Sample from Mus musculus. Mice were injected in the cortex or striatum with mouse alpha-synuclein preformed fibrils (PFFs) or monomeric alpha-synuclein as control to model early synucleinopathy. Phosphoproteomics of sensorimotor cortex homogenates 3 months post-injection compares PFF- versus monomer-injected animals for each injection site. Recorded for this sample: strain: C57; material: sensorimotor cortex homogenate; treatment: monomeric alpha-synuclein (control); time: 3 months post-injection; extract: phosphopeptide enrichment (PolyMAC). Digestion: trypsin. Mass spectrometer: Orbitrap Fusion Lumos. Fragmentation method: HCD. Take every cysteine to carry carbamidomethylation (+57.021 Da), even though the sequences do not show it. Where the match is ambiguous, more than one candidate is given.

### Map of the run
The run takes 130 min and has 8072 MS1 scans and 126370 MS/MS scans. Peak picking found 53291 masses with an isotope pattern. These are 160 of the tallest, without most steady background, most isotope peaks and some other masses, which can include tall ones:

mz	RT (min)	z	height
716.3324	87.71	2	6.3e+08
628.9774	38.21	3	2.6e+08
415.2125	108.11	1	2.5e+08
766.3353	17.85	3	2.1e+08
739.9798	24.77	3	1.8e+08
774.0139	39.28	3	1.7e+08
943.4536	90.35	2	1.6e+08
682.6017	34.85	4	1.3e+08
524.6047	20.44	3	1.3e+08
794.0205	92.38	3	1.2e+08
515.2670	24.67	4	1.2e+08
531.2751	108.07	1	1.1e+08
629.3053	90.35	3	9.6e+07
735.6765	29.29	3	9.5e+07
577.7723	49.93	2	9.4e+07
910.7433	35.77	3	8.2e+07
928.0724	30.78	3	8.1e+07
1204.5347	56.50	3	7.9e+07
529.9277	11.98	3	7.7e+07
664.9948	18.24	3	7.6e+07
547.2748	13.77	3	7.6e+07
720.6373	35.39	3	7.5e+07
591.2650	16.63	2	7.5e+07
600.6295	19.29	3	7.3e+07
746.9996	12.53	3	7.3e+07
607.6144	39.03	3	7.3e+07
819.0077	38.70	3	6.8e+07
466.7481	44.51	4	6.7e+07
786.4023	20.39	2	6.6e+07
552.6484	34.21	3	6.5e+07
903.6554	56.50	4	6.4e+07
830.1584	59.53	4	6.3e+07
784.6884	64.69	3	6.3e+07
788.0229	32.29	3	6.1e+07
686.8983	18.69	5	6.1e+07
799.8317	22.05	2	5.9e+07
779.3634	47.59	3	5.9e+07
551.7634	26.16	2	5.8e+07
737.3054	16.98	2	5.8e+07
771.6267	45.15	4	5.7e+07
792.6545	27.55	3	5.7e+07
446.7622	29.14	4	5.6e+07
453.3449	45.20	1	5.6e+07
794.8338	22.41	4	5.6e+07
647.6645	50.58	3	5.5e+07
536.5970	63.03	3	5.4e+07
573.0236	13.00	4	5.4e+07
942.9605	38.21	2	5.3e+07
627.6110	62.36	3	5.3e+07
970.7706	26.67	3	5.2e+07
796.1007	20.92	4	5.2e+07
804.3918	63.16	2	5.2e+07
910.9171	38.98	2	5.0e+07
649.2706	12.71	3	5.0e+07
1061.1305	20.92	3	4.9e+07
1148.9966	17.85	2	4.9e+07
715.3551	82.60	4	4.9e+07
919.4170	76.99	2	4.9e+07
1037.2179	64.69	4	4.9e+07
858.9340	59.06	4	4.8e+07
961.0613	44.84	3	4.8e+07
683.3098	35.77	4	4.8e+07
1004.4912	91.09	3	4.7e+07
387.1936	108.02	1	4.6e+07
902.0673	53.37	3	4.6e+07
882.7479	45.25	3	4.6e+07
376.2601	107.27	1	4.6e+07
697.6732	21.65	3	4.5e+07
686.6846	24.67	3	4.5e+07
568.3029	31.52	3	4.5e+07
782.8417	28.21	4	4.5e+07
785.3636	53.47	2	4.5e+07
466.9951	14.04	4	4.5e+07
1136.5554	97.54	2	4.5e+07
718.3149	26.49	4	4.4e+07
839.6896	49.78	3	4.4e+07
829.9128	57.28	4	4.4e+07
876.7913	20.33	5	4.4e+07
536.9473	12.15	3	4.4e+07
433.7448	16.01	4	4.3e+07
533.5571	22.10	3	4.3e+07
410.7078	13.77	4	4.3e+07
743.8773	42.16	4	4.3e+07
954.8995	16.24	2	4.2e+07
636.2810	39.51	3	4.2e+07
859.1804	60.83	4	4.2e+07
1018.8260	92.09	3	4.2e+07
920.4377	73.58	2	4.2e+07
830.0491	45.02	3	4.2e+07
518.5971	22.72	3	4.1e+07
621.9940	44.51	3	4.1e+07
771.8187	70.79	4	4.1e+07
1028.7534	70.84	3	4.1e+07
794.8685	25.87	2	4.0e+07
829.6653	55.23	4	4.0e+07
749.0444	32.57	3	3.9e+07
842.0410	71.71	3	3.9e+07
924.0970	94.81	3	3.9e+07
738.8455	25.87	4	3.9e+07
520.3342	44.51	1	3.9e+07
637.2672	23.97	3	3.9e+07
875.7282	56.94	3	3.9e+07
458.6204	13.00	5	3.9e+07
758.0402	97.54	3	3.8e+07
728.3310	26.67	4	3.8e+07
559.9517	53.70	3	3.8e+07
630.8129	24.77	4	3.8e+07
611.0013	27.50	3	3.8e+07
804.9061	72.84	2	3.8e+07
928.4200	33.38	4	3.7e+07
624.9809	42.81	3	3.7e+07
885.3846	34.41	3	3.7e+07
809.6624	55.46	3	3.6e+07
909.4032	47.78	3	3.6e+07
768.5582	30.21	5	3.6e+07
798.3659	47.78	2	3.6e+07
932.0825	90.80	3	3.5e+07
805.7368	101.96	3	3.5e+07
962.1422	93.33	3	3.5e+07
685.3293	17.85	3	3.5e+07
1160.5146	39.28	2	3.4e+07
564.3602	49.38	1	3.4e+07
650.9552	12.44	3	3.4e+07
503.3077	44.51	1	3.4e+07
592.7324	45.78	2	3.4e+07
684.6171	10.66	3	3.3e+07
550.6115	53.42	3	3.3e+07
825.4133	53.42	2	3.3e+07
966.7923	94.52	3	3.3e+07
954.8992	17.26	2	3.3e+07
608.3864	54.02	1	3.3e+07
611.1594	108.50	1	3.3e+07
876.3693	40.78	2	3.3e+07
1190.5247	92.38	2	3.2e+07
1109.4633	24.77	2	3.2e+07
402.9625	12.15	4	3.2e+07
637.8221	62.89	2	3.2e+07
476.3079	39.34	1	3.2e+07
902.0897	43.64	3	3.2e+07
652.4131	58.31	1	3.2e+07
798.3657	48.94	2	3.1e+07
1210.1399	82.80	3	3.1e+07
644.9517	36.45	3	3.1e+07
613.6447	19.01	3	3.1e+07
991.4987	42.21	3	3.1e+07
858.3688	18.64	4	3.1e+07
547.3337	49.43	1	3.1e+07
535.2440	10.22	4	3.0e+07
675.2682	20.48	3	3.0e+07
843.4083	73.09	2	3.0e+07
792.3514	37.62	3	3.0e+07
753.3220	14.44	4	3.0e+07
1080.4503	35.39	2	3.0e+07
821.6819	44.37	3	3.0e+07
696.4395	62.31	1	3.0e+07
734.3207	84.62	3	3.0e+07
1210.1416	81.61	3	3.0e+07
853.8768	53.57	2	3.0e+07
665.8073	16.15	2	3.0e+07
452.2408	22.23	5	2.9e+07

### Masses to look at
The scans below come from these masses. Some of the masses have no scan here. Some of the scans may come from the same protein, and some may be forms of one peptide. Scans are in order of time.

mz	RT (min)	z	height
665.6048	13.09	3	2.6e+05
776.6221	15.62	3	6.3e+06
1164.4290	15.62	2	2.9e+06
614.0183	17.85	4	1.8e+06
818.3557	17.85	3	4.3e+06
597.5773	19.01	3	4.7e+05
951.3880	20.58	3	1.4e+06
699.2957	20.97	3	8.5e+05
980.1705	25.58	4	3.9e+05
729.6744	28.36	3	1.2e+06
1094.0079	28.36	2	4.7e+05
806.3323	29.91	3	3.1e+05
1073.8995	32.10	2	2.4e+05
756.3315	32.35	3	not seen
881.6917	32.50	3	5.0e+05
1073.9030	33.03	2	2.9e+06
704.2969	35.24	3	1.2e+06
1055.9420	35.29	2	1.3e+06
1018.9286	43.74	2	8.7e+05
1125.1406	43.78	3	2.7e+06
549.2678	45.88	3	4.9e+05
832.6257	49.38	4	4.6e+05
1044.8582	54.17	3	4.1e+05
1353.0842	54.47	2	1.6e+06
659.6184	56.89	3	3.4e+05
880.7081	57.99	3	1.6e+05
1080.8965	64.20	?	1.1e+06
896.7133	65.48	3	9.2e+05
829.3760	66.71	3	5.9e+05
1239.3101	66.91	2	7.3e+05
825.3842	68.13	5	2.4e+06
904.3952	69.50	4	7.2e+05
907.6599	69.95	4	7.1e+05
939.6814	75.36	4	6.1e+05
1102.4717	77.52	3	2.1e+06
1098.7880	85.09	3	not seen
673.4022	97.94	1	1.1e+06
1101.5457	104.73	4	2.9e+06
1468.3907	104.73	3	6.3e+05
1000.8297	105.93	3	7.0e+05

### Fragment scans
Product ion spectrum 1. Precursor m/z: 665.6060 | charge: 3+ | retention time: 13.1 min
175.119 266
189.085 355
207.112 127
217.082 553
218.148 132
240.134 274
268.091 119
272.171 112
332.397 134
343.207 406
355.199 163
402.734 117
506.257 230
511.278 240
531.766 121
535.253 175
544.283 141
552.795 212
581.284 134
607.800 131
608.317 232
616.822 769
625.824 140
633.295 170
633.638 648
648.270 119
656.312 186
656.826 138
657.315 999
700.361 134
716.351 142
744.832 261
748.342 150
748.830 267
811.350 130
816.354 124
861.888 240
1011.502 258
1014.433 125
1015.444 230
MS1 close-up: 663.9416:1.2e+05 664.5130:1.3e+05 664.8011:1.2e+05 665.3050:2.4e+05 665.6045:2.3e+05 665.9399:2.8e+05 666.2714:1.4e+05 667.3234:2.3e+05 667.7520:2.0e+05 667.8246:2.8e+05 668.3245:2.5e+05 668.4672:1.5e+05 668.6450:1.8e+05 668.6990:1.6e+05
Assigned peaks: 175.119 [y1], 189.085 [a2], 217.082 [b2], 343.207 [y3], 355.199 [PEK internal], 506.257 [y9++], 656.312 [y12++], 657.315 [y6], 748.342 [y14-H3PO4++], 1011.502 [y9]
Interpretation: SEANS[Phospho]N[Deamidated]GENPEKPGCPAR
Est. probability: 0.70
Alternative assignments: SEANS[Phospho]NGENPEKPGCPAR with an M+1 precursor, probability 0.05; SEAN[Deamidated]S[Phospho]NGENPEKPGCPAR, probability 0.05; something unlisted, probability 0.20
The 1 Da shift has two readings: isotope or deamidation.
From: G protein-regulated inducer of neurite outgrowth 3 (Gprin3, Q8BWS5), if the peptide is right

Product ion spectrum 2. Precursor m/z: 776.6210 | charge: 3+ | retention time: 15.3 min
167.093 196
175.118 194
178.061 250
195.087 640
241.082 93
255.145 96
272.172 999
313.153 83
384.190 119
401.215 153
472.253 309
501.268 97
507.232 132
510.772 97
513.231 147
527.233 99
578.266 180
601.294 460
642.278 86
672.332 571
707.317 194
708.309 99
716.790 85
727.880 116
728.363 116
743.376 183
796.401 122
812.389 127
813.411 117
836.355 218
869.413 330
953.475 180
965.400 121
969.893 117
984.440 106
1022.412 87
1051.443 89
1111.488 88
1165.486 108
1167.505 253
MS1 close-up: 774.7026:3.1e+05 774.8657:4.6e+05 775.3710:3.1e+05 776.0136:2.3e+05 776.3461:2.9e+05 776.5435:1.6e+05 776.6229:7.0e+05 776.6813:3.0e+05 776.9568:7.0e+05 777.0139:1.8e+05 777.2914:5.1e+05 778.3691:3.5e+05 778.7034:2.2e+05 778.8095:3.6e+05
Assigned peaks: 167.093 [a2], 175.118 [y1], 195.087 [b2], 255.145 [y2-NH3], 272.172 [y2], 313.153 [PSAG internal], 384.190 [y3-NH3], 401.215 [y3], 472.253 [y4], 507.232 [b6], 513.231 [PSAGAE internal], 578.266 [b7], 601.294 [y5], 672.332 [y6], 707.317 [b8], 743.376 [y7], 812.389 [y8-H3PO4], 836.355 [b9], 869.413 [y9-H3PO4], 965.400 [b10], 984.440 [y10-H3PO4], 1022.412 [b11]
Interpretation: GHPSAGAEEEGGS[Phospho]DGS[Phospho]AAEAEPR
Est. probability: 0.99
From: Eukaryotic translation initiation factor 3 subunit B (Eif3b, Q8JZQ9)

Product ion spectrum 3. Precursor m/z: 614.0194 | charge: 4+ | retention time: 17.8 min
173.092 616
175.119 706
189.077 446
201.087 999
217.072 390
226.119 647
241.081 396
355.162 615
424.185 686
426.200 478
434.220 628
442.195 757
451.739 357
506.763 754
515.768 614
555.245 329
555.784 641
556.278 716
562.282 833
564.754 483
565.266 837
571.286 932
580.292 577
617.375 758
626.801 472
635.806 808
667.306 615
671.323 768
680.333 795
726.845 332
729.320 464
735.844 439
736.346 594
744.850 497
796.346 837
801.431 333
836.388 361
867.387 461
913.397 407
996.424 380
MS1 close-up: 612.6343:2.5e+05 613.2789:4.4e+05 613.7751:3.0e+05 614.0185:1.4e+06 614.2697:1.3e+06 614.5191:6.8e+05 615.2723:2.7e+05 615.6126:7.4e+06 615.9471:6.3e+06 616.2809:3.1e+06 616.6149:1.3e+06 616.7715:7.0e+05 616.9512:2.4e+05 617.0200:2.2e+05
Assigned peaks: 175.119 [y1], 355.162 [PQE internal], 424.185 [b5-H2O], 426.200 [EAPQ internal], 442.195 [b5], 451.739 [y8-H3PO4++], 515.768 [y10-H3PO4++], 555.245 [PQEAE internal], 564.754 [y10++], 580.292 [y11-H3PO4++], 617.375 [y5], 667.306 [b7], 680.333 [y13-H3PO4++], 729.320 [y13++], 744.850 [y14-H3PO4++], 796.346 [b8], 801.431 [y7-H3PO4], 867.387 [b9], 996.424 [b10]
Interpretation: GPSEAPQEAEAEEGATS[Phospho]DGEKKR
Est. probability: 0.85
Alternative assignments: GPSEAPQEAEAEEGAT[Phospho]SDGEKKR, probability 0.15
Positional isomers that this scan does not fully resolve.
From: A-kinase anchor protein 12 (Akap12, Q9WTQ5)

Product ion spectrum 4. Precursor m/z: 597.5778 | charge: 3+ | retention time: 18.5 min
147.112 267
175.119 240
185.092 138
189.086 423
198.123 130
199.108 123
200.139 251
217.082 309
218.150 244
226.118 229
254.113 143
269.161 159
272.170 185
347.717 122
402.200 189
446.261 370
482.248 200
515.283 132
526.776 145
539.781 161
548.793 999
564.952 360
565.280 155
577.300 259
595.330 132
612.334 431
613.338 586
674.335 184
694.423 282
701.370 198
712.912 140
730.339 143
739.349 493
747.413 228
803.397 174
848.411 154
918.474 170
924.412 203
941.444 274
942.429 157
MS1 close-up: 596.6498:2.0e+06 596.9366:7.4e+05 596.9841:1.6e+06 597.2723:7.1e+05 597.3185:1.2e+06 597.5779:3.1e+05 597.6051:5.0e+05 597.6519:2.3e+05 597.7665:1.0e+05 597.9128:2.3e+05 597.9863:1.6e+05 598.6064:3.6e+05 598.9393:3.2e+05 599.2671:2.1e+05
Assigned peaks: 147.112 [y1], 189.086 [a2], 217.082 [b2], 402.200 [y7++], 446.261 [y4], 577.300 [y5], 803.397 [y7]
Interpretation: SENSSTQSS[Phospho]PEMPTTK
Est. probability: 0.40
Alternative assignments: SENSSTQS[Phospho]SPEMPTTK, probability 0.25; SENSST[Phospho]QSSPEMPTTK, probability 0.10; SENSS[Phospho]TQSSPEMPTTK, probability 0.10; something unlisted, probability 0.15
Positional isomers that this scan does not fully resolve.
From: Rap1 GTPase-activating protein 1 (Rap1gap, A2ALS5), if the peptide is right

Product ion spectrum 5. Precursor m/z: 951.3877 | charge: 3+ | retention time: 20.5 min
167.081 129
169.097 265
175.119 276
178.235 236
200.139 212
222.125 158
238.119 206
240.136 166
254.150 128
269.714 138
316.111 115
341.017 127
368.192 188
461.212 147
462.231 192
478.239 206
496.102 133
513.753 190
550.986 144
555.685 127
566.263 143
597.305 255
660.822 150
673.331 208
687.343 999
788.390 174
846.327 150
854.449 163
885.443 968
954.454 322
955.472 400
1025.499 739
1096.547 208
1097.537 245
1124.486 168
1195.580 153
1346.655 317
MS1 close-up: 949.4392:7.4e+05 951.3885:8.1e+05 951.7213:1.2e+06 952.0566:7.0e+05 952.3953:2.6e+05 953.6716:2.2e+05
Assigned peaks: 169.097 [PA internal], 175.119 [y1], 200.139 [b2], 240.136 [PAA internal], 368.192 [PAAQ internal], 462.231 [y4], 597.305 [y12-H3PO4++], 687.343 [y6], 788.390 [y7], 885.443 [y8], 1025.499 [y10-H3PO4], 1096.547 [y11-H3PO4]
Interpretation: AKPAAQS[Phospho]EEETATS[Phospho]PAAS[Phospho]PTPQSAER
Est. probability: 0.35
Alternative assignments: AKPAAQSEEET[Phospho]ATS[Phospho]PAAS[Phospho]PTPQSAER, probability 0.15; AKPAAQSEEETAT[Phospho]S[Phospho]PAAS[Phospho]PTPQSAER, probability 0.15; AKPAAQS[Phospho]EEETAT[Phospho]SPAAS[Phospho]PTPQSAER, probability 0.10; something unlisted, probability 0.25
Positional isomers that this scan does not fully resolve.
From: Eukaryotic translation initiation factor 3 subunit B (Eif3b, Q8JZQ9), if the peptide is right

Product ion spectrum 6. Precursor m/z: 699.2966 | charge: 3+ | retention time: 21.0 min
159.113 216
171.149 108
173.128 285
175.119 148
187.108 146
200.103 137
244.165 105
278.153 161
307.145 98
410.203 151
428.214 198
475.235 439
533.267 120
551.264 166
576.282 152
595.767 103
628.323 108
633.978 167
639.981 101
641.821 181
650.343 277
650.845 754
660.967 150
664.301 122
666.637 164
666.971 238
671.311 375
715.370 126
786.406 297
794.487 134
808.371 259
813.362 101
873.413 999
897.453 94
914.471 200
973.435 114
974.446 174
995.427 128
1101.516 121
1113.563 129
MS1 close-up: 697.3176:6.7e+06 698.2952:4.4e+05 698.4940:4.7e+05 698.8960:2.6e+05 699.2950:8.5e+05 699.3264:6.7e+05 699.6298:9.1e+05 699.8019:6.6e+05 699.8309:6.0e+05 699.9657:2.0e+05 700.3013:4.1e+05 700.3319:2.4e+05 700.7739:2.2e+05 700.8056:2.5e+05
Assigned peaks: 175.119 [y1], 973.435 [y8]
Interpretation: [Gln->pyro-Glu]-QQESSQEPPEEDQDVDPR
Est. probability: 0.50
Alternative assignments: something unlisted, probability 0.50
From: FLYWCH-type zinc finger-containing protein 1 (Flywch1, Q8CI03), if the peptide is right

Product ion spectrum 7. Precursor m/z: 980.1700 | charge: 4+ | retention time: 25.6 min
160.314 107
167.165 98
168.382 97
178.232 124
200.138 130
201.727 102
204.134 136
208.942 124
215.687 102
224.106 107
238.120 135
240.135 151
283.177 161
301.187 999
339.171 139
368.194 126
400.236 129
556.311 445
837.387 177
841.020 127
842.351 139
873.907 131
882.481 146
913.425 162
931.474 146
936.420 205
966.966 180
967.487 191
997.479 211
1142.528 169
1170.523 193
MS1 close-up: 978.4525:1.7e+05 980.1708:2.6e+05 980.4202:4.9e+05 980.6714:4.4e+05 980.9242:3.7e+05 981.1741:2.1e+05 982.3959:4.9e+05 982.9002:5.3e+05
Assigned peaks: nothing assigned
Interpretation: unidentified

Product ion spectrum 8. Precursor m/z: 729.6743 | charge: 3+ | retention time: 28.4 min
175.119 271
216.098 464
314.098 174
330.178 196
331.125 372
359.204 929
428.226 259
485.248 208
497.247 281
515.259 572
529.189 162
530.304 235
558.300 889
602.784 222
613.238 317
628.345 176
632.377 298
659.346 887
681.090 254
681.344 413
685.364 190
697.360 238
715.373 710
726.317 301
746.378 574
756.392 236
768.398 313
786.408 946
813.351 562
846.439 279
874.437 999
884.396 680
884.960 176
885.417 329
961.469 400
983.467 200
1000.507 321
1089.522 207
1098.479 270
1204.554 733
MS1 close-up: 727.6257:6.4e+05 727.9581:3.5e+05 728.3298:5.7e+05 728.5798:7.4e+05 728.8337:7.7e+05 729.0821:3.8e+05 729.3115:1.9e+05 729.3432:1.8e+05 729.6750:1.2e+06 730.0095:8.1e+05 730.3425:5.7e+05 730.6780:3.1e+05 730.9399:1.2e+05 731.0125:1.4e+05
Assigned peaks: 175.119 [y1], 216.098 [QS internal], 330.178 [b6++], 331.125 [SQD internal], 359.204 [y3], 428.226 [y4-H3PO4], 515.259 [y5-H3PO4], 530.304 [a5], 558.300 [b5], 602.784 [b11++], 613.238 [y5], 628.345 [y6-H3PO4], 659.346 [b6], 715.373 [y7-H3PO4], 726.317 [y6], 746.378 [b7], 786.408 [y8-H3PO4], 813.351 [y7], 846.439 [a8], 874.437 [b8], 961.469 [b9], 1000.507 [y10-H3PO4], 1089.522 [b10], 1098.479 [y10], 1204.554 [b11]
Interpretation: RQSSVTSQSQDVASLSS[Phospho]PSR
Est. probability: 0.95
From: Calcium-transporting ATPase (Atp2b2, S4R1C4)

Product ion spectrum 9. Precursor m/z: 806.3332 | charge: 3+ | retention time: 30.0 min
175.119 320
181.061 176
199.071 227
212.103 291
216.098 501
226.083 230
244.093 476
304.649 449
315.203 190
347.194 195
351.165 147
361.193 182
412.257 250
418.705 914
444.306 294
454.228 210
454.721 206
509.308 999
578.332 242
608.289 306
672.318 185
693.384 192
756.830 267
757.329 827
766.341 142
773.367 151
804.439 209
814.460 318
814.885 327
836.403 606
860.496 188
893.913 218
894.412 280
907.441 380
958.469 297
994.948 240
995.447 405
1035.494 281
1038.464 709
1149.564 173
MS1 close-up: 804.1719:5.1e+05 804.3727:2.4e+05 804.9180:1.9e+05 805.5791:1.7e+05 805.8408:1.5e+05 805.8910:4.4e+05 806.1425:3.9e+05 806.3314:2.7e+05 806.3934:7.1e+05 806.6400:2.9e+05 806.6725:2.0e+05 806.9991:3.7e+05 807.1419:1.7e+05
Assigned peaks: 175.119 [y1], 216.098 [a2], 226.083 [b2-H2O], 244.093 [b2], 444.306 [y3], 672.318 [y12-H3PO4++], 814.460 [y7], 814.885 [y15-H3PO4++], 893.913 [y17-H3PO4++], 894.412 [y17-H3PO4++ M+1], 994.948 [y19-H3PO4++], 995.447 [y19-H3PO4++ M+1], 1038.464 [y20-H3PO4++]
Interpretation: NESSDSALGDSES[Phospho]EDTGPDIRR
Est. probability: 0.40
Alternative assignments: NESSDSALGDS[Phospho]ESEDTGPDIRR, probability 0.35; NESSDSALGDSESEDT[Phospho]GPDIRR, probability 0.15
Positional isomers that this scan does not fully resolve.
From: Folliculin-interacting protein 1 (Fnip1, Q68FD7)

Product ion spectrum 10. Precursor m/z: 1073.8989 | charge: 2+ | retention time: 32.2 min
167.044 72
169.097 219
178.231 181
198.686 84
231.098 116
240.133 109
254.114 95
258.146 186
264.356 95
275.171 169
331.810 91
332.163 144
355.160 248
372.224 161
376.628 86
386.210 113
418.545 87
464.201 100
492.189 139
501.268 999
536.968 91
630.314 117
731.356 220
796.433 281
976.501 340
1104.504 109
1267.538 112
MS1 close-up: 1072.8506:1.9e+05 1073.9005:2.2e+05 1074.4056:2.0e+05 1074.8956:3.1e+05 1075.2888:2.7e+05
Assigned peaks: 254.114 [b3-H3PO4], 258.146 [y2-NH3], 275.171 [y2], 332.163 [PAY internal], 355.160 [PEQ internal], 386.210 [y3-H2O], 492.189 [PAYC internal], 501.268 [y4], 630.314 [y5], 731.356 [y6]
Interpretation: SS[Phospho]PAYCTSSS[Phospho]DITEPEQK
Est. probability: 0.15
Alternative assignments: SS[Phospho]PAYCTSS[Phospho]SDITEPEQK, probability 0.15; SS[Phospho]PAYCTS[Phospho]SSDITEPEQK, probability 0.15; SS[Phospho]PAYCT[Phospho]SSSDITEPEQK, probability 0.05; something unlisted, probability 0.50
Positional isomers that this scan does not fully resolve.
From: Ras/Rap GTPase-activating protein SynGAP (Syngap1, F6SEU4), if the peptide is right

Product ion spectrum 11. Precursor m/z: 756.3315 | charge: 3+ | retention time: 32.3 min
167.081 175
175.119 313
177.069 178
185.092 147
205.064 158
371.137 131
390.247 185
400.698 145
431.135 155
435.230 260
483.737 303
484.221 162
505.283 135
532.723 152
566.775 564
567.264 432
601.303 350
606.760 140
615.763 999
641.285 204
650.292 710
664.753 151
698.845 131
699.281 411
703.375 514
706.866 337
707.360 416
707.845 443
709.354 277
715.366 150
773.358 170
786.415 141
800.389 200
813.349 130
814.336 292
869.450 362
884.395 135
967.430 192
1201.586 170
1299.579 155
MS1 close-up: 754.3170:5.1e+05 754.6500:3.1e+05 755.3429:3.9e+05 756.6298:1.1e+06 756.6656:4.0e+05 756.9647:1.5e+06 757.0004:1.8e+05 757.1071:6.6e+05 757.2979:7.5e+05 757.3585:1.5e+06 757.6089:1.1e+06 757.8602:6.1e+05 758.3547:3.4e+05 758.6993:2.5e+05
Assigned peaks: 175.119 [y1], 715.366 [y7-H3PO4], 786.415 [y8-H3PO4], 813.349 [y7], 884.395 [y8]
Interpretation: RQSSVTS[Phospho]QSQDVASLSS[Phospho]PSR
Est. probability: 0.05
Alternative assignments: RQSSVTSQS[Phospho]QDVASLSS[Phospho]PSR, probability 0.05; RQSS[Phospho]VTSQSQDVASLSS[Phospho]PSR, probability 0.05; RQSSVT[Phospho]SQSQDVASLSS[Phospho]PSR, probability 0.05; something unlisted, probability 0.80
Positional isomers that this scan does not fully resolve.
From: Calcium-transporting ATPase (Atp2b2, S4R1C4), if the peptide is right

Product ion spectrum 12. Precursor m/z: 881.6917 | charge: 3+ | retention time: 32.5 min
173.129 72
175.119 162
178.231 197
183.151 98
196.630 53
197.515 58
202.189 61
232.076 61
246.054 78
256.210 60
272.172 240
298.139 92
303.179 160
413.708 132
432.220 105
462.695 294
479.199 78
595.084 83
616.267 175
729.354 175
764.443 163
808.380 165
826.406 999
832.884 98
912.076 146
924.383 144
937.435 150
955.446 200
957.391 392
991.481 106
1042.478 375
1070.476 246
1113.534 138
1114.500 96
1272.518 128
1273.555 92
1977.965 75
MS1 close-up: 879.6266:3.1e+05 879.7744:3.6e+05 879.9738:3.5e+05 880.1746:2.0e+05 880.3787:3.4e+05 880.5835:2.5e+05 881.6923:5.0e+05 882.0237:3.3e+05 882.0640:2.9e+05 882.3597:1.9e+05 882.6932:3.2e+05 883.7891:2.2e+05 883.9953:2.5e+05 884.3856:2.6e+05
Assigned peaks: 175.119 [y1], 232.076 [CA internal], 303.179 [y2], 413.708 [y7-H3PO4++], 432.220 [y3], 462.695 [y7++], 479.199 [b9++], 616.267 [y5-H3PO4], 729.354 [y6-H3PO4], 826.406 [y7-H3PO4], 924.383 [y7], 955.446 [y8-H3PO4], 957.391 [b9], 1042.478 [y9-H3PO4], 1070.476 [b10], 1273.555 [y11-H3PO4]
Interpretation: INHTDSSSDLSDCASEPLS[Phospho]DEQR
Est. probability: 0.99
From: Microtubule cross-linking factor 1 (Mtcl1, Q3UHU5)

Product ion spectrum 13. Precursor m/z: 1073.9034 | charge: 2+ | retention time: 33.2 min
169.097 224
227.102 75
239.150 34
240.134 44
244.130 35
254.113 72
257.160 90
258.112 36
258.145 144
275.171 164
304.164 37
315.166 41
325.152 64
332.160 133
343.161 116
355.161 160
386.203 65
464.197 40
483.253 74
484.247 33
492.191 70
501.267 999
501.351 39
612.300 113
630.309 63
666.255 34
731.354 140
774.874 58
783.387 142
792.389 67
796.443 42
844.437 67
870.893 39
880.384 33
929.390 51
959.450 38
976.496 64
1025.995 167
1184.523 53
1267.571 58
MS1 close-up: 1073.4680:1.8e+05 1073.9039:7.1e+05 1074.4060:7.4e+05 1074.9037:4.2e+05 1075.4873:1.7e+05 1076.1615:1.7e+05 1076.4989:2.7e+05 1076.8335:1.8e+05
Assigned peaks: 169.097 [PA internal], 227.102 [EP internal], 244.130 [a3], 254.113 [b3-H2O], 257.160 [y2-H2O], 258.145 [y2-NH3], 275.171 [y2], 315.166 [a4], 325.152 [b4-H2O], 332.160 [PAY internal], 343.161 [b4], 355.161 [PEQ internal], 386.203 [y3-H2O], 483.253 [y4-H2O], 492.191 [PAYC internal], 501.267 [y4], 612.300 [y5-H2O], 630.309 [y5], 666.255 [b6], 731.354 [y6], 844.437 [y7]
Interpretation: SSPAYCTS[Phospho]S[Phospho]SDITEPEQK
Est. probability: 0.20
Alternative assignments: SSPAYCTS[Phospho]SS[Phospho]DITEPEQK, probability 0.15; SSPAYCTSS[Phospho]S[Phospho]DITEPEQK, probability 0.15; SSPAYCT[Phospho]SS[Phospho]SDITEPEQK, probability 0.10; something unlisted, probability 0.40
Positional isomers that this scan does not fully resolve.
From: Ras/Rap GTPase-activating protein SynGAP (Syngap1, F6SEU4), if the peptide is right

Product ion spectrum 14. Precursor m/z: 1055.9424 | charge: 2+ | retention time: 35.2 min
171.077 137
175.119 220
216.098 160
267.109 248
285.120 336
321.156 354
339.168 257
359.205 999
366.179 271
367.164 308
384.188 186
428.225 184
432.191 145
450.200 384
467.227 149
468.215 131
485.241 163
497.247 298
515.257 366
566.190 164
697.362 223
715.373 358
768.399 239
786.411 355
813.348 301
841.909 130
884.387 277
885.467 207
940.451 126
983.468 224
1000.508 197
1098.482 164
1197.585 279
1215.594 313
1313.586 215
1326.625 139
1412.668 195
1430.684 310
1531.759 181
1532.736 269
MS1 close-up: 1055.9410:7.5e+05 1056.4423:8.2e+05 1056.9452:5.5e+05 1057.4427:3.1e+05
Compared with scan 8, the neutral mass is about 76.13 Da lighter. Shared peaks include scan 8's y1, y3, y7 and y10.
Assigned peaks: 175.119 [y1], 216.098 [b2], 285.120 [b3-H3PO4], 359.205 [y3], 384.188 [b4-H3PO4], 428.225 [y4-H3PO4], 485.241 [b5-H3PO4], 515.257 [y5-H3PO4], 566.190 [b5-NH3], 715.373 [y7-H3PO4], 786.411 [y8-H3PO4], 813.348 [y7], 884.387 [y8], 1000.508 [y10-H3PO4], 1098.482 [y10], 1215.594 [y12-H3PO4], 1313.586 [y12], 1430.684 [y14-H3PO4]
Interpretation: QSS[Phospho]VTSQSQDVASLSS[Phospho]PSR
Est. probability: 0.85
Alternative assignments: QS[Phospho]SVTSQSQDVASLSS[Phospho]PSR, probability 0.10
Positional isomers that this scan does not fully resolve.
From: Calcium-transporting ATPase (Atp2b2, S4R1C4)

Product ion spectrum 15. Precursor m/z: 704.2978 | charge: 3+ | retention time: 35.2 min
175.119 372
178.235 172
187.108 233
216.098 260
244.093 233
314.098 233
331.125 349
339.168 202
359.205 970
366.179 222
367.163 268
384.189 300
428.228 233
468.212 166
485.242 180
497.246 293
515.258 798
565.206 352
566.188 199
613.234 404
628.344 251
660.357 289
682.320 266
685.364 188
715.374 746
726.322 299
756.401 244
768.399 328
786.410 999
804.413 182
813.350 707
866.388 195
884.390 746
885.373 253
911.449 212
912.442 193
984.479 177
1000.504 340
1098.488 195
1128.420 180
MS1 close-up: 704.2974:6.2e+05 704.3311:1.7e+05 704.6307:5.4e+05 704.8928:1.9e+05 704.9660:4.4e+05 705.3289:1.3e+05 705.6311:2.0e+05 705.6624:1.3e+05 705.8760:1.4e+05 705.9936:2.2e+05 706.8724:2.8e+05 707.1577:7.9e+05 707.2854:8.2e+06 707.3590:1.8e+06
Same neutral mass as scan 14, at another charge and at about the same time. Shared peaks include that scan's b2, y1, y3, y7, y8 and y10.
Assigned peaks: 175.119 [y1], 216.098 [b2], 244.093 [QD internal], 331.125 [SQD internal], 359.205 [y3], 384.189 [b4-H3PO4], 428.228 [y4-H3PO4], 515.258 [y5-H3PO4], 565.206 [b5-H2O], 566.188 [b5-NH3], 613.234 [y5], 628.344 [y6-H3PO4], 715.374 [y7-H3PO4], 726.322 [y6], 786.410 [y8-H3PO4], 813.350 [y7], 884.390 [y8], 1000.504 [y10-H3PO4], 1098.488 [y10], 1128.420 [b10]
Interpretation: QSS[Phospho]VTSQSQDVASLSS[Phospho]PSR
Est. probability: 0.65
Alternative assignments: QS[Phospho]SVTSQSQDVASLSS[Phospho]PSR, probability 0.15; QSSVTS[Phospho]QSQDVASLSS[Phospho]PSR, probability 0.05; QSSVT[Phospho]SQSQDVASLSS[Phospho]PSR, probability 0.05
Positional isomers that this scan does not fully resolve.
From: Calcium-transporting ATPase (Atp2b2, S4R1C4)

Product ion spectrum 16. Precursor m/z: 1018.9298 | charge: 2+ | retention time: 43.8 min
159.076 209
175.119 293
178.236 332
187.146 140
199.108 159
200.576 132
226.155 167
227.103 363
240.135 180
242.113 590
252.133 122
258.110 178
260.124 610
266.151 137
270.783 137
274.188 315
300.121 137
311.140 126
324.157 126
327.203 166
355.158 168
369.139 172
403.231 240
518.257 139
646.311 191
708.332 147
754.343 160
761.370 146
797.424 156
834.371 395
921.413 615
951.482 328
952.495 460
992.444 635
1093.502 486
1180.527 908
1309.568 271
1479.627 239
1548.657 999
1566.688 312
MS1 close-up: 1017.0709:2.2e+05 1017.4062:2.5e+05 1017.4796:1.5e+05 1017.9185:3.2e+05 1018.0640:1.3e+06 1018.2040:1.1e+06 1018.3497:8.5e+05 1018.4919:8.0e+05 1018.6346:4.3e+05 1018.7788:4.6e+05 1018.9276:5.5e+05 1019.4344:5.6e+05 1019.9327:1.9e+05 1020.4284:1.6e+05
Assigned peaks: 159.076 [b2], 175.119 [y1], 242.113 [b3-H2O], 260.124 [b3], 274.188 [y2], 403.231 [y3], 518.257 [y4], 646.311 [y5], 834.371 [y7], 921.413 [y8], 992.444 [y9], 1093.502 [y10], 1180.527 [y11], 1309.568 [y12], 1479.627 [y14-H3PO4], 1566.688 [y15-H3PO4]
Interpretation: SATLSS[Phospho]TESTASGMQDEVR
Est. probability: 0.60
Alternative assignments: SATLS[Phospho]STESTASGMQDEVR, probability 0.25; SATLSST[Phospho]ESTASGMQDEVR, probability 0.15
Positional isomers that this scan does not fully resolve.
From: A-kinase anchor protein 12 (Akap12, Q9WTQ5)

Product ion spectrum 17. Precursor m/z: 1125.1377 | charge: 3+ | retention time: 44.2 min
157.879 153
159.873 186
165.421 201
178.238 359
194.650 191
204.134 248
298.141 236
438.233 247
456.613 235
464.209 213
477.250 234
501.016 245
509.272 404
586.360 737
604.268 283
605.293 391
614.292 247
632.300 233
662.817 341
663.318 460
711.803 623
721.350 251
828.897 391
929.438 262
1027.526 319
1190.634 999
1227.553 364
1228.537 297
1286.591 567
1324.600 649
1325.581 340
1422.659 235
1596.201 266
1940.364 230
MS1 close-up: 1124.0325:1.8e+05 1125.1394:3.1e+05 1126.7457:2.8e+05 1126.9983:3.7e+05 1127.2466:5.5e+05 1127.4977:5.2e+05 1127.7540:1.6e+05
Assigned peaks: 204.134 [y2], 298.141 [PEA internal], 438.233 [y4], 509.272 [y5], 614.292 [b6-H2O], 632.300 [b6], 662.817 [y14-H3PO4++], 663.318 [y14-H3PO4++ M+1], 711.803 [y14++], 721.350 [y7], 1286.591 [b14-H3PO4]
Interpretation: SSTEARPGTSTAGT[Phospho]PDGPEAPPGPDAS[Phospho]PDASFGK with an M+1 precursor
Est. probability: 0.20
Alternative assignments: SSTEARPGTS[Phospho]TAGTPDGPEAPPGPDAS[Phospho]PDASFGK with an M+1 precursor, probability 0.10; SSTEARPGTST[Phospho]AGTPDGPEAPPGPDAS[Phospho]PDASFGK with an M+1 precursor, probability 0.05; S[Phospho]STEARPGTSTAGTPDGPEAPPGPDAS[Phospho]PDASFGK with an M+1 precursor, probability 0.05; something unlisted, probability 0.60
Positional isomers that this scan does not fully resolve.
From: Membrane-associated phosphatidylinositol transfer protein 1 (Pitpnm1, O35954), if the peptide is right

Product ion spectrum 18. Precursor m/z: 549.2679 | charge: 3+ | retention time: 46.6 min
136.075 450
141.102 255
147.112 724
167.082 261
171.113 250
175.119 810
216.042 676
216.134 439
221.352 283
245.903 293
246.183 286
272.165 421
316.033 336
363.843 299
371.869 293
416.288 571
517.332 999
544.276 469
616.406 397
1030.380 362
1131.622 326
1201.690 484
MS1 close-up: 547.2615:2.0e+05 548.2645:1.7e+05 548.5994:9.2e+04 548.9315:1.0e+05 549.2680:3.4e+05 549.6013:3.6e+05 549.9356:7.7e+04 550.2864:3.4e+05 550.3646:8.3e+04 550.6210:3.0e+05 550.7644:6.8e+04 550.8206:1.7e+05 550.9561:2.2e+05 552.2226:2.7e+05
Assigned peaks: 136.075 [Imm-Y], 147.112 [y1], 171.113 [GL internal], 216.042 [Imm-Y(ph)], 246.183 [y2], 416.288 [y4], 517.332 [y5], 544.276 [b5], 616.406 [y6], 1030.380 [b8]
Interpretation: SNDKVY[Phospho]ENVTGLVK
Est. probability: 0.70
Alternative assignments: S[Phospho]NDKVYENVTGLVK, probability 0.20
Positional isomers that this scan does not fully resolve.
From: Focal adhesion kinase 1 (Ptk2, P34152)

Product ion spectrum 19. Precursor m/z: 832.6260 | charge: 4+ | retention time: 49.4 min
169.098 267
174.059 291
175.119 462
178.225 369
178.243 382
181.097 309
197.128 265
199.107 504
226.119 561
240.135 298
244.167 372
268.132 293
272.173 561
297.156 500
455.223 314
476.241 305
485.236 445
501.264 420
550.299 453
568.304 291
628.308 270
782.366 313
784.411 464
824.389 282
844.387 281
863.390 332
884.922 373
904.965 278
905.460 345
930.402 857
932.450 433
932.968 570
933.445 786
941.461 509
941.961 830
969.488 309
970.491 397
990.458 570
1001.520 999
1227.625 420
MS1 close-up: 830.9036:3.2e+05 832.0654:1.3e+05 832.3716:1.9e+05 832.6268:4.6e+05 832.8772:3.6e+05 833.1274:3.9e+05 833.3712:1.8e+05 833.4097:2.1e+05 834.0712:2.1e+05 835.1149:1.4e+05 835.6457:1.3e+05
Assigned peaks: 169.098 [b2], 297.156 [b3], 455.223 [b5], 476.241 [y4], 485.236 [PTSQA internal], 501.264 [y9++], 550.299 [b6-H2O], 568.304 [b6], 930.402 [b9], 941.461 [y18-H3PO4++], 941.961 [y18-H3PO4++ M+1], 990.458 [y18++], 1001.520 [y9], 1227.625 [y11]
Interpretation: APQASICSDVDGFPTSQATS[Phospho]PEPGKKDEEAK
Est. probability: 0.50
Alternative assignments: APQASICSDVDGFPTS[Phospho]QATSPEPGKKDEEAK, probability 0.20; APQASICSDVDGFPTSQAT[Phospho]SPEPGKKDEEAK, probability 0.10; APQASICSDVDGFPT[Phospho]SQATSPEPGKKDEEAK, probability 0.05
Positional isomers that this scan does not fully resolve.
From: Junctional cadherin 5-associated protein (Jcad, Q5DTX6)

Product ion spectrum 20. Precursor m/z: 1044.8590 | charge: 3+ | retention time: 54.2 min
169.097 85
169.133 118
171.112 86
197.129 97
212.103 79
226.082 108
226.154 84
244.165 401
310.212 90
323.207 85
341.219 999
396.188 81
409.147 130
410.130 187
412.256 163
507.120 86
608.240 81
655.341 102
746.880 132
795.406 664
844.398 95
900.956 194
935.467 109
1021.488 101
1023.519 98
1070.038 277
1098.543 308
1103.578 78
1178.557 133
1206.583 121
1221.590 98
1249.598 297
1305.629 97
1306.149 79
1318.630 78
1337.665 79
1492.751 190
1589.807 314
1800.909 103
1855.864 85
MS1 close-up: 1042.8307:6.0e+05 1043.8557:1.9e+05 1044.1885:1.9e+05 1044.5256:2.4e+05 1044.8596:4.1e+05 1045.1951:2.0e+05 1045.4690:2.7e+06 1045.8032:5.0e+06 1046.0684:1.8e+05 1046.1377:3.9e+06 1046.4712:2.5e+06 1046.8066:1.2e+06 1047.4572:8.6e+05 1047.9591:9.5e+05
Assigned peaks: nothing assigned
Interpretation: not identified

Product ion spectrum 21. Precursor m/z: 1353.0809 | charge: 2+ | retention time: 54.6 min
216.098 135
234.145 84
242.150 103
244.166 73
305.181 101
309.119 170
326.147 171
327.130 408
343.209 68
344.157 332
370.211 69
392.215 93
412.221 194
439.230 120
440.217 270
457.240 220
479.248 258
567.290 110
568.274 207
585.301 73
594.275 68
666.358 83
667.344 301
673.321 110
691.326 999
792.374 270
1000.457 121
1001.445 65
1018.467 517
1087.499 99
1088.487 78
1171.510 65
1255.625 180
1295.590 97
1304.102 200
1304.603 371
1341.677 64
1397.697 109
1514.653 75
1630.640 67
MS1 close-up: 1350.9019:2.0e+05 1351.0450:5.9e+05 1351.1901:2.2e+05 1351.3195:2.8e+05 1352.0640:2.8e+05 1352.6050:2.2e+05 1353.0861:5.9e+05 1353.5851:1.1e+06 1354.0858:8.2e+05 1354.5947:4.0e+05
Assigned peaks: 216.098 [b2], 234.145 [y2], 242.150 [QI internal], 305.181 [y3], 326.147 [b3-H2O], 327.130 [b3-NH3], 344.157 [b3], 370.211 [QIQ internal], 392.215 [y4], 439.230 [b4-H2O], 440.217 [b4-NH3], 457.240 [b4], 479.248 [y5], 567.290 [b5-H2O], 568.274 [b5-NH3], 585.301 [b5], 594.275 [y6], 666.358 [b6-H2O], 667.344 [b6-NH3], 673.321 [y7-H2O], 691.326 [y7], 792.374 [y8], 1000.457 [y10-H2O], 1001.445 [y10-NH3], 1018.467 [y10], 1087.499 [y11-H3PO4], 1630.640 [y16]
Interpretation: QSQIQVFEDGADTTS[Phospho]PETPDSSASK
Est. probability: 0.95
From: Dynactin subunit 1 (Dctn1, O08788)

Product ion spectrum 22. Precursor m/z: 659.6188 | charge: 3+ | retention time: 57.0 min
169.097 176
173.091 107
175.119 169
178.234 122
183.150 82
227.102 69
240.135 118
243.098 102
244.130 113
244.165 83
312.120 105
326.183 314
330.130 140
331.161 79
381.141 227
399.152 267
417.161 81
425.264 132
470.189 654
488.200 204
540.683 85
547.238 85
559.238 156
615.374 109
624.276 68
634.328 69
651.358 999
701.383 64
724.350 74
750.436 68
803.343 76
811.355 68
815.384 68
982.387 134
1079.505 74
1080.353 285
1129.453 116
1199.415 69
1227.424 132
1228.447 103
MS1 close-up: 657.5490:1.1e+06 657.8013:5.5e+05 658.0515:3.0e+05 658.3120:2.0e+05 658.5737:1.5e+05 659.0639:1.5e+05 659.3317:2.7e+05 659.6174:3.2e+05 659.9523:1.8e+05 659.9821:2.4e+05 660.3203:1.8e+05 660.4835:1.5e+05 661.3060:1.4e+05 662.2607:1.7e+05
Assigned peaks: 175.119 [y1], 227.102 [PE internal], 326.183 [y5++], 425.264 [y3], 540.683 [b9++], 634.328 [y5-NH3], 651.358 [y5], 750.436 [y6], 982.387 [b9-H3PO4], 1080.353 [b9], 1129.453 [b10-H3PO4], 1227.424 [b10]
Interpretation: S[Phospho]SIHSEEDDFVPELHR
Est. probability: 0.50
Alternative assignments: SS[Phospho]IHSEEDDFVPELHR, probability 0.20; SSIHS[Phospho]EEDDFVPELHR, probability 0.15
Positional isomers that this scan does not fully resolve.
From: Rho GTPase-activating protein 32 (Arhgap32, Q811P8)

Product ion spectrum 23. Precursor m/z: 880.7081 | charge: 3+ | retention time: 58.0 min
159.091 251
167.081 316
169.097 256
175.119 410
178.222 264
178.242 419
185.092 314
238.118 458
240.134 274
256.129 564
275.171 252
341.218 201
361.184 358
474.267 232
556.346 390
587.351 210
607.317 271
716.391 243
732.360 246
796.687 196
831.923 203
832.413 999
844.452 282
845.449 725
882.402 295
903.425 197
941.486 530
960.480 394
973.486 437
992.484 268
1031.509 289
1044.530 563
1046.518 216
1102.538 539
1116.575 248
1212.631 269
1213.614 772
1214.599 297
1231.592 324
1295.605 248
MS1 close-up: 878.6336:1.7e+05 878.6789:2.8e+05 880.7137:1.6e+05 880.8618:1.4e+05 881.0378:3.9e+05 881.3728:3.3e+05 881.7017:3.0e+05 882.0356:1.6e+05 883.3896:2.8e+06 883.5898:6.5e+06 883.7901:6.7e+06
Assigned peaks: 175.119 [y1], 361.184 [y3], 474.267 [y4], 587.351 [y5], 844.452 [y7], 973.486 [y8], 1044.530 [y9], 1212.631 [y11]
Interpretation: DSDQVAQSDGEES[Phospho]PAAEEQLLGER
Est. probability: 0.50
Alternative assignments: DS[Phospho]DQVAQSDGEESPAAEEQLLGER, probability 0.30; DSDQVAQS[Phospho]DGEESPAAEEQLLGER, probability 0.10
Positional isomers that this scan does not fully resolve.
From: Protein transport protein Sec31A (Sec31a, Q3UPL0)

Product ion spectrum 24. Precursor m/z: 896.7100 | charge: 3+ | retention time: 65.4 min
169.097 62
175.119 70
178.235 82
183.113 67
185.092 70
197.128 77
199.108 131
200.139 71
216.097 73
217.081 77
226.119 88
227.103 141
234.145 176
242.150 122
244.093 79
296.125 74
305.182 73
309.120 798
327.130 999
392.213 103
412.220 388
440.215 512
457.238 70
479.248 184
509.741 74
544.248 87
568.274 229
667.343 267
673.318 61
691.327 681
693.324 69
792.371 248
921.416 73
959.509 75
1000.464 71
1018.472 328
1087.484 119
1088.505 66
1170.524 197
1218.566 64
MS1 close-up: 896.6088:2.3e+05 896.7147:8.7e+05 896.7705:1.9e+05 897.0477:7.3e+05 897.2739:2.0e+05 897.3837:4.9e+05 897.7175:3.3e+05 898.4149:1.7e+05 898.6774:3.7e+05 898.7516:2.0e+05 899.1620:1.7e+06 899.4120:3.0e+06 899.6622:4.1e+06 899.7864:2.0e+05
Relative to scan 21, this peptide measures about 17.04 Da lighter. Recurring here: scan 21's y2, y3, y4, y5, y7, y8 and y10. Shifted by that mass: that scan's b5 to 568.274.
Assigned peaks: 199.108 [TP internal], 216.097 [SQ internal], 217.081 [DT internal], 227.103 [PE internal], 234.145 [y2], 242.150 [QI internal], 244.093 [DGA internal], 305.182 [y3], 309.120 [b3-H2O], 327.130 [b3], 392.213 [y4], 412.220 [a4], 440.215 [b4], 479.248 [y5], 509.741 [y10++], 544.248 [y11-H3PO4++], 568.274 [b5], 667.343 [b6], 673.318 [y7-H2O], 691.327 [y7], 792.371 [y8], 921.416 [y9], 1000.464 [y10-H2O], 1018.472 [y10], 1087.484 [y11-H3PO4]
Interpretation: [Gln->pyro-Glu]-QSQIQVFEDGADTTS[Phospho]PETPDSSASK
Est. probability: 0.95
From: Dynactin subunit 1 (Dctn1, O08788)

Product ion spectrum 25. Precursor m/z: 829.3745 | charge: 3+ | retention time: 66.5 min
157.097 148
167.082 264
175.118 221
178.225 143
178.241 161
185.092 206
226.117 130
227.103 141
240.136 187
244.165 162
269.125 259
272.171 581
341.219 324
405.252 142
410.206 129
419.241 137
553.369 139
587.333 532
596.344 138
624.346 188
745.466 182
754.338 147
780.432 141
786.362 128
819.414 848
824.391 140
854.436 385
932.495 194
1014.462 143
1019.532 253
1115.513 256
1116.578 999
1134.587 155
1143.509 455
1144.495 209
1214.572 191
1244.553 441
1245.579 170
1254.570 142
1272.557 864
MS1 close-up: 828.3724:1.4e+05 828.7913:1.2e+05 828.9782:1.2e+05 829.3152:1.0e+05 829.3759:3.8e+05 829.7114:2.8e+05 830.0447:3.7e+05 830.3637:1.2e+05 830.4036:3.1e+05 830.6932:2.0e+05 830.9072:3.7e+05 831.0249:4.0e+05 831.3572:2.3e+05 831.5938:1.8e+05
Assigned peaks: 157.097 [PS-CO internal], 167.082 [PS-H2O internal], 175.118 [y1], 185.092 [PS internal], 226.117 [PQ internal], 227.103 [EP internal], 269.125 [b2-NH3], 272.171 [y2], 410.206 [y7-H3PO4++], 419.241 [y3], 587.333 [y5], 624.346 [b5], 754.338 [y6], 786.362 [y19+++], 819.414 [y7-H3PO4], 854.436 [b7], 932.495 [y8-H3PO4], 1014.462 [b8], 1019.532 [y9-H3PO4], 1115.513 [a9], 1116.578 [y10-H3PO4], 1143.509 [b9], 1214.572 [y10], 1244.553 [a10], 1272.557 [b10]
Interpretation: ERPQLTECEEPSIYS[Phospho]PAFPR
Est. probability: 0.99
From: Membrane-associated phosphatidylinositol transfer protein 1 (Pitpnm1, O35954)

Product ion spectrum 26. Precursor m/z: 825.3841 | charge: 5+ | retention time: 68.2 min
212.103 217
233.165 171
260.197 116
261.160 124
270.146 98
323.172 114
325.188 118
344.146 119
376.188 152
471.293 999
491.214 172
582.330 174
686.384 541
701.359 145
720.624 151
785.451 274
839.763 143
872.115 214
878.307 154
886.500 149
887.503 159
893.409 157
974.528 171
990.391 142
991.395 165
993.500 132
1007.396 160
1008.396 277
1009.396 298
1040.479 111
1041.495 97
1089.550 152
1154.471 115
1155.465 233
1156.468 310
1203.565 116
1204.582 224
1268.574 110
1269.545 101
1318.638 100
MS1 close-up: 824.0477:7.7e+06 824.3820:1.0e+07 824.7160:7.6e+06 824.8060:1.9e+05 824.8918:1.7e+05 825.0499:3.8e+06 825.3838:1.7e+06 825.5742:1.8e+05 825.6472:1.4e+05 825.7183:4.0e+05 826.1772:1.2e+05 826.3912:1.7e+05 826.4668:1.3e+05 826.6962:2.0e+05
Assigned peaks: nothing assigned
Interpretation: no confident match

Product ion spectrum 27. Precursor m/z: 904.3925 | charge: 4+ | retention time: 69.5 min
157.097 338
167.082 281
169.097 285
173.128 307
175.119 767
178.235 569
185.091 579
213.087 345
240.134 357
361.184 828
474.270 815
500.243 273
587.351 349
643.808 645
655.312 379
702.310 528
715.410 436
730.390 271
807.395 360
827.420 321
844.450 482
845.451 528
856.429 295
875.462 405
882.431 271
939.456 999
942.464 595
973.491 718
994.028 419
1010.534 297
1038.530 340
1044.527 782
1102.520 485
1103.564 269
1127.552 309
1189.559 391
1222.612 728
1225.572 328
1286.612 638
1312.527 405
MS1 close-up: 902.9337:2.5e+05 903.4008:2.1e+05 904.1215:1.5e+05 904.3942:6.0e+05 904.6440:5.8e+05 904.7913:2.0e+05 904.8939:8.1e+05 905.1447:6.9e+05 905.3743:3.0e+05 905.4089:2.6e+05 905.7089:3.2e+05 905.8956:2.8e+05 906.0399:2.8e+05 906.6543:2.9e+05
Assigned peaks: 175.119 [y1], 240.134 [PAA internal], 361.184 [y3], 474.270 [y4], 587.351 [y5], 715.410 [y6], 827.420 [y7-NH3], 844.450 [y7], 973.491 [y8], 1044.527 [y9], 1312.527 [b25-H2O++]
Interpretation: VDGPDVALKDS[Phospho]DQVAQSDGEES[Phospho]PAAEEQLLGER
Est. probability: 0.45
Alternative assignments: VDGPDVALKDSDQVAQS[Phospho]DGEES[Phospho]PAAEEQLLGER, probability 0.25; VDGPDVALKDS[Phospho]DQVAQS[Phospho]DGEESPAAEEQLLGER, probability 0.20
Positional isomers that this scan does not fully resolve.
From: Protein transport protein Sec31A (Sec31a, Q3UPL0)

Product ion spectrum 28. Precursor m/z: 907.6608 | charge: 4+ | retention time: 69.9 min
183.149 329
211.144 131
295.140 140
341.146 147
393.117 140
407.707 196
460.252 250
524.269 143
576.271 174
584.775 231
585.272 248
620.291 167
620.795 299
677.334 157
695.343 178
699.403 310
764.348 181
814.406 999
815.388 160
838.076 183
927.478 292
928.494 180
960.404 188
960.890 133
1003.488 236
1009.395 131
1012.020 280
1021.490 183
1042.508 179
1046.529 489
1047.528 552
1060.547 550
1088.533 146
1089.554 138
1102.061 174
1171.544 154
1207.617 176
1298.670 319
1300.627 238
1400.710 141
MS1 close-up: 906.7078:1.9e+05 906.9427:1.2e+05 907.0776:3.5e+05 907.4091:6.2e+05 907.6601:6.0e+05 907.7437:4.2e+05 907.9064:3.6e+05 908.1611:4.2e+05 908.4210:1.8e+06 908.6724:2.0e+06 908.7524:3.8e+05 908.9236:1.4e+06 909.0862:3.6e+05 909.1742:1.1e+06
Assigned peaks: 699.403 [y6], 928.494 [y8], 1009.395 [b17++], 1088.533 [y9], 1298.670 [y11]
Interpretation: GIHNFRASGDY[Phospho]DNDCTNPITPLCTQPDQVIK with an M+1 precursor
Est. probability: 0.25
Alternative assignments: GIHNFRASGDYDNDCTNPIT[Phospho]PLCTQPDQVIK with an M+1 precursor, probability 0.15; GIHNFRAS[Phospho]GDYDNDCTNPITPLCTQPDQVIK with an M+1 precursor, probability 0.10; GIHNFRASGDYDNDCT[Phospho]NPITPLCTQPDQVIK with an M+1 precursor, probability 0.05; something unlisted, probability 0.45
Positional isomers that this scan does not fully resolve.
From: WD repeat-containing protein 48 (Wdr48, Q8BH57), if the peptide is right

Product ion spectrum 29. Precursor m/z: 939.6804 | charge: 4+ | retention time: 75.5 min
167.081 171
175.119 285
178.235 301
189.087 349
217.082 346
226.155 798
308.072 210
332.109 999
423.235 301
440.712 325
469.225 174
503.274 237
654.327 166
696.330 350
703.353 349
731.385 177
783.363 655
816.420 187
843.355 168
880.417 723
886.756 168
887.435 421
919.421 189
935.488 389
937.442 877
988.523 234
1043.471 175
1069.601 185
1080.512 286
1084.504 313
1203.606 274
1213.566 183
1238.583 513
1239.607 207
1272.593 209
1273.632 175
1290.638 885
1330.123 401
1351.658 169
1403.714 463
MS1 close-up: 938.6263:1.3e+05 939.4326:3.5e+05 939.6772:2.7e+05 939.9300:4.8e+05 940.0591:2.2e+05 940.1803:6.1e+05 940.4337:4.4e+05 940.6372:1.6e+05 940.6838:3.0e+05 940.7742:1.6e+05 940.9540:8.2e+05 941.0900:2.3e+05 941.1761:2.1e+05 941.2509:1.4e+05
Assigned peaks: 175.119 [y1], 189.087 [a2], 217.082 [b2], 226.155 [PK internal], 332.109 [b3], 423.235 [y3], 440.712 [y8++], 469.225 [y9++], 696.330 [y6], 703.353 [b15-H3PO4++], 783.363 [y7], 880.417 [y8], 919.421 [y9-H2O], 937.442 [y9], 1080.512 [b21-H2O++], 1084.504 [y10]
Interpretation: SEDLSS[Phospho]GVPKPPAASILHSHSYSDEFGPSGTDFTR
Est. probability: 0.30
Alternative assignments: SEDLS[Phospho]SGVPKPPAASILHSHSYSDEFGPSGTDFTR, probability 0.25; SEDLSSGVPKPPAAS[Phospho]ILHSHSYSDEFGPSGTDFTR, probability 0.20; something unlisted, probability 0.25
Positional isomers that this scan does not fully resolve.
From: Ras/Rap GTPase-activating protein SynGAP (Syngap1, F6SEU4), if the peptide is right

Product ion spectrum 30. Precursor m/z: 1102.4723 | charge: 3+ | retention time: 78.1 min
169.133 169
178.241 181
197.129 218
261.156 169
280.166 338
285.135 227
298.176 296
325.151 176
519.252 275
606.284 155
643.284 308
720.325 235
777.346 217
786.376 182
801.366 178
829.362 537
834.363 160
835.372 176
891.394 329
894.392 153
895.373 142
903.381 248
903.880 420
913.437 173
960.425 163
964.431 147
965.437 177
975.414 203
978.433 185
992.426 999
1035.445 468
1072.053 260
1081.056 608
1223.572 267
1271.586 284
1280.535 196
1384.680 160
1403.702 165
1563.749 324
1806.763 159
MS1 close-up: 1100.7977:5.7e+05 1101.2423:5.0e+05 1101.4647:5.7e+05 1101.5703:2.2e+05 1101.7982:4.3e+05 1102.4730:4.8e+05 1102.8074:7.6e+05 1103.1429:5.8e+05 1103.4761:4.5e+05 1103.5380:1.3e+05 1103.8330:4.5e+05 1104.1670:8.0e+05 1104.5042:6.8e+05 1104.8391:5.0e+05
Assigned peaks: 169.133 [PV-CO internal], 197.129 [PV internal], 261.156 [y3], 285.135 [b2], 519.252 [y7], 606.284 [y8], 643.284 [b5], 720.325 [y10], 777.346 [y11], 801.366 [a6], 829.362 [b6], 834.363 [y12], 891.394 [y13], 903.381 [y25-H2O++], 903.880 [y25-H2O++ M+1], 964.431 [a7], 965.437 [a7 M+1], 978.433 [y14], 992.426 [b7], 1035.445 [y15], 1271.586 [b10-H3PO4], 1280.535 [y18], 1384.680 [b11-H3PO4]
Interpretation: HFTEQWYPVT[Phospho]LPTGSGGSGGMGSGGGGGSGGGSGGK
Est. probability: 0.30
Alternative assignments: HFTEQWYPVTLPTGS[Phospho]GGSGGMGSGGGGGSGGGSGGK, probability 0.30; HFTEQWYPVTLPT[Phospho]GSGGSGGMGSGGGGGSGGGSGGK, probability 0.20; HFTEQWYPVTLPTGSGGS[Phospho]GGMGSGGGGGSGGGSGGK, probability 0.10
Positional isomers that this scan does not fully resolve.
From: Ras/Rap GTPase-activating protein SynGAP (Syngap1, F6SEU4)

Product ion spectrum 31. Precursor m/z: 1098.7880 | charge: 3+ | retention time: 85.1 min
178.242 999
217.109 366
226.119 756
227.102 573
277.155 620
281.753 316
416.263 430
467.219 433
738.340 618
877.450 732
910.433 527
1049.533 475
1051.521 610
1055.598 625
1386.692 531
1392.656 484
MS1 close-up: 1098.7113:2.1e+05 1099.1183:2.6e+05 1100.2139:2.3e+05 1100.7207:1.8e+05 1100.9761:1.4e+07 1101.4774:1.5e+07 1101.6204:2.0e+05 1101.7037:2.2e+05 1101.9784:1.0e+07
Assigned peaks: nothing assigned
Interpretation: not identified

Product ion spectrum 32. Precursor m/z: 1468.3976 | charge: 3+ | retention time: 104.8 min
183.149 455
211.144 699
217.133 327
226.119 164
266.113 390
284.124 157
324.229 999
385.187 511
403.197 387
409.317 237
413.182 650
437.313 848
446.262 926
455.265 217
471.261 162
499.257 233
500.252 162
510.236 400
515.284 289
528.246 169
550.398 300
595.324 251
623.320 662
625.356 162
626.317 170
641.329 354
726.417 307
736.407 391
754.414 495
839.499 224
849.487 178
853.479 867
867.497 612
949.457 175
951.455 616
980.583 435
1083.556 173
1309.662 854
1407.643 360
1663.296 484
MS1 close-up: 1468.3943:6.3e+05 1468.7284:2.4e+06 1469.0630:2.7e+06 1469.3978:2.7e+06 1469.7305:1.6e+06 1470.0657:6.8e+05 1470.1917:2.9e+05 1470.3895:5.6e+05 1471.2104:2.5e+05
Assigned peaks: 183.149 [PL-CO internal], 211.144 [PL internal], 226.119 [PQ internal], 266.113 [b3-H2O], 284.124 [b3], 324.229 [PLI internal], 413.182 [b4-H2O], 437.313 [PLIL internal], 446.262 [y4], 455.265 [PFPL internal], 500.252 [a5], 510.236 [b5-H2O], 515.284 [y5-H3PO4], 528.246 [b5], 550.398 [PLILL internal], 623.320 [b6-H2O], 641.329 [b6], 726.417 [a7], 736.407 [b7-H2O], 754.414 [b7], 839.499 [a8], 849.487 [b8-H2O], 853.479 [y8-H3PO4], 867.497 [b8], 951.455 [y8], 980.583 [b9], 1309.662 [y12-H3PO4], 1407.643 [y12], 1663.296 [y30-H3PO4++]
Interpretation: EGPFPLILLPQFGGYWIEGTNHEISSLPETEPLQS[Phospho]PTTK
Est. probability: 0.90
From: Rap1 GTPase-activating protein 1 (Rap1gap, A2ALS5)

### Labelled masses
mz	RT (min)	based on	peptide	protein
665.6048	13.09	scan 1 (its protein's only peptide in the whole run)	SEANS[Phospho]N[Deamidated]GENPEKPGCPAR (uncertain)	Gprin3, if the peptide is right (rests on one peptide)
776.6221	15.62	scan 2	GHPSAGAEEEGGS[Phospho]DGS[Phospho]AAEAEPR	Eif3b
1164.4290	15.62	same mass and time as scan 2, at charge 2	GHPSAGAEEEGGS[Phospho]DGS[Phospho]AAEAEPR	Eif3b
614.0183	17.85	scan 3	GPSEAPQEAEAEEGATS[Phospho]DGEKKR (site uncertain)	Akap12
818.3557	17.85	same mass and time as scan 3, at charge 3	GPSEAPQEAEAEEGATS[Phospho]DGEKKR (site uncertain)	Akap12
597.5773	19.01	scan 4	SENSSTQSS[Phospho]PEMPTTK (only a guess)	Rap1gap, if the peptide is right
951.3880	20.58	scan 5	AKPAAQS[Phospho]EEETATS[Phospho]PAAS[Phospho]PTPQSAER (only a guess)	Eif3b, if the peptide is right
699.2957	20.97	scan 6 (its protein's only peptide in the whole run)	[Gln->pyro-Glu]-QQESSQEPPEEDQDVDPR (uncertain)	Flywch1, if the peptide is right (rests on one peptide)
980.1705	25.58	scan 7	unassigned	-
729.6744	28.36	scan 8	RQSSVTSQSQDVASLSS[Phospho]PSR	Atp2b2
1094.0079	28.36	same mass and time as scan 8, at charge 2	RQSSVTSQSQDVASLSS[Phospho]PSR	Atp2b2
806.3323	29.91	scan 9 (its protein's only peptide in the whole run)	NESSDSALGDSES[Phospho]EDTGPDIRR (site uncertain)	Fnip1 (rests on one peptide)
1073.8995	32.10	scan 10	SS[Phospho]PAYCTSSS[Phospho]DITEPEQK (only a guess)	Syngap1, if the peptide is right
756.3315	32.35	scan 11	RQSSVTS[Phospho]QSQDVASLSS[Phospho]PSR (only a guess)	Atp2b2, if the peptide is right
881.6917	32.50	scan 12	INHTDSSSDLSDCASEPLS[Phospho]DEQR	Mtcl1
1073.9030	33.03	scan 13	SSPAYCTS[Phospho]S[Phospho]SDITEPEQK (only a guess)	Syngap1, if the peptide is right
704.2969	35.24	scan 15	QSS[Phospho]VTSQSQDVASLSS[Phospho]PSR (site uncertain)	Atp2b2
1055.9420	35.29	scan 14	QSS[Phospho]VTSQSQDVASLSS[Phospho]PSR (site uncertain)	Atp2b2
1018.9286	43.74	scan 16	SATLSS[Phospho]TESTASGMQDEVR (site uncertain)	Akap12
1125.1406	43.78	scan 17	SSTEARPGTSTAGT[Phospho]PDGPEAPPGPDAS[Phospho]PDASFGK with an M+1 precursor (only a guess)	Pitpnm1, if the peptide is right
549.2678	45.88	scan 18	SNDKVY[Phospho]ENVTGLVK (site uncertain)	Ptk2
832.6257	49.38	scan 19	APQASICSDVDGFPTSQATS[Phospho]PEPGKKDEEAK (site uncertain)	Jcad
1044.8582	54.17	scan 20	unassigned	-
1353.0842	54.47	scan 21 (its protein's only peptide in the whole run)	QSQIQVFEDGADTTS[Phospho]PETPDSSASK	Dctn1 (rests on one peptide)
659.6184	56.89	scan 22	S[Phospho]SIHSEEDDFVPELHR (site uncertain)	Arhgap32
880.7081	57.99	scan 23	DSDQVAQSDGEES[Phospho]PAAEEQLLGER (site uncertain)	Sec31a
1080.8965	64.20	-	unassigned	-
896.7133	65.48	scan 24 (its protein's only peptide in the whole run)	[Gln->pyro-Glu]-QSQIQVFEDGADTTS[Phospho]PETPDSSASK	Dctn1 (rests on one peptide)
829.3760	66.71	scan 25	ERPQLTECEEPSIYS[Phospho]PAFPR	Pitpnm1
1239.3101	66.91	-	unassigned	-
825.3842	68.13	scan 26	unassigned	-
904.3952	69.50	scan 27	VDGPDVALKDS[Phospho]DQVAQSDGEES[Phospho]PAAEEQLLGER (site uncertain)	Sec31a
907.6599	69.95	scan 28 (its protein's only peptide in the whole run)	GIHNFRASGDY[Phospho]DNDCTNPITPLCTQPDQVIK with an M+1 precursor (only a guess)	Wdr48, if the peptide is right (rests on one peptide)
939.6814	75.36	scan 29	SEDLSS[Phospho]GVPKPPAASILHSHSYSDEFGPSGTDFTR (only a guess)	Syngap1, if the peptide is right
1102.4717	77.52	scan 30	HFTEQWYPVT[Phospho]LPTGSGGSGGMGSGGGGGSGGGSGGK (site uncertain)	Syngap1
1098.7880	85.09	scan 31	unassigned	-
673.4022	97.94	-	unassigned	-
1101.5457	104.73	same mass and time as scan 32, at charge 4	EGPFPLILLPQFGGYWIEGTNHEISSLPETEPLQS[Phospho]PTTK	Rap1gap
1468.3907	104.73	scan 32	EGPFPLILLPQFGGYWIEGTNHEISSLPETEPLQS[Phospho]PTTK	Rap1gap
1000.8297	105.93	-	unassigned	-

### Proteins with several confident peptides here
- Scans 3 and 16: 2 peptides of A-kinase anchor protein 12 (Akap12, Q9WTQ5). These scans cover residues 568-590 and 626-644 of its 1684 residues.
- Scans 8, 14 and 15: 2 peptides of Calcium-transporting ATPase (Atp2b2, S4R1C4). These scans cover residues 1114-1133 of its 1154 residues. Scan 11 may belong here too.
- Scans 23 and 27: 2 peptides of Protein transport protein Sec31A (Sec31a, Q3UPL0). These scans cover residues 510-542 of its 1230 residues.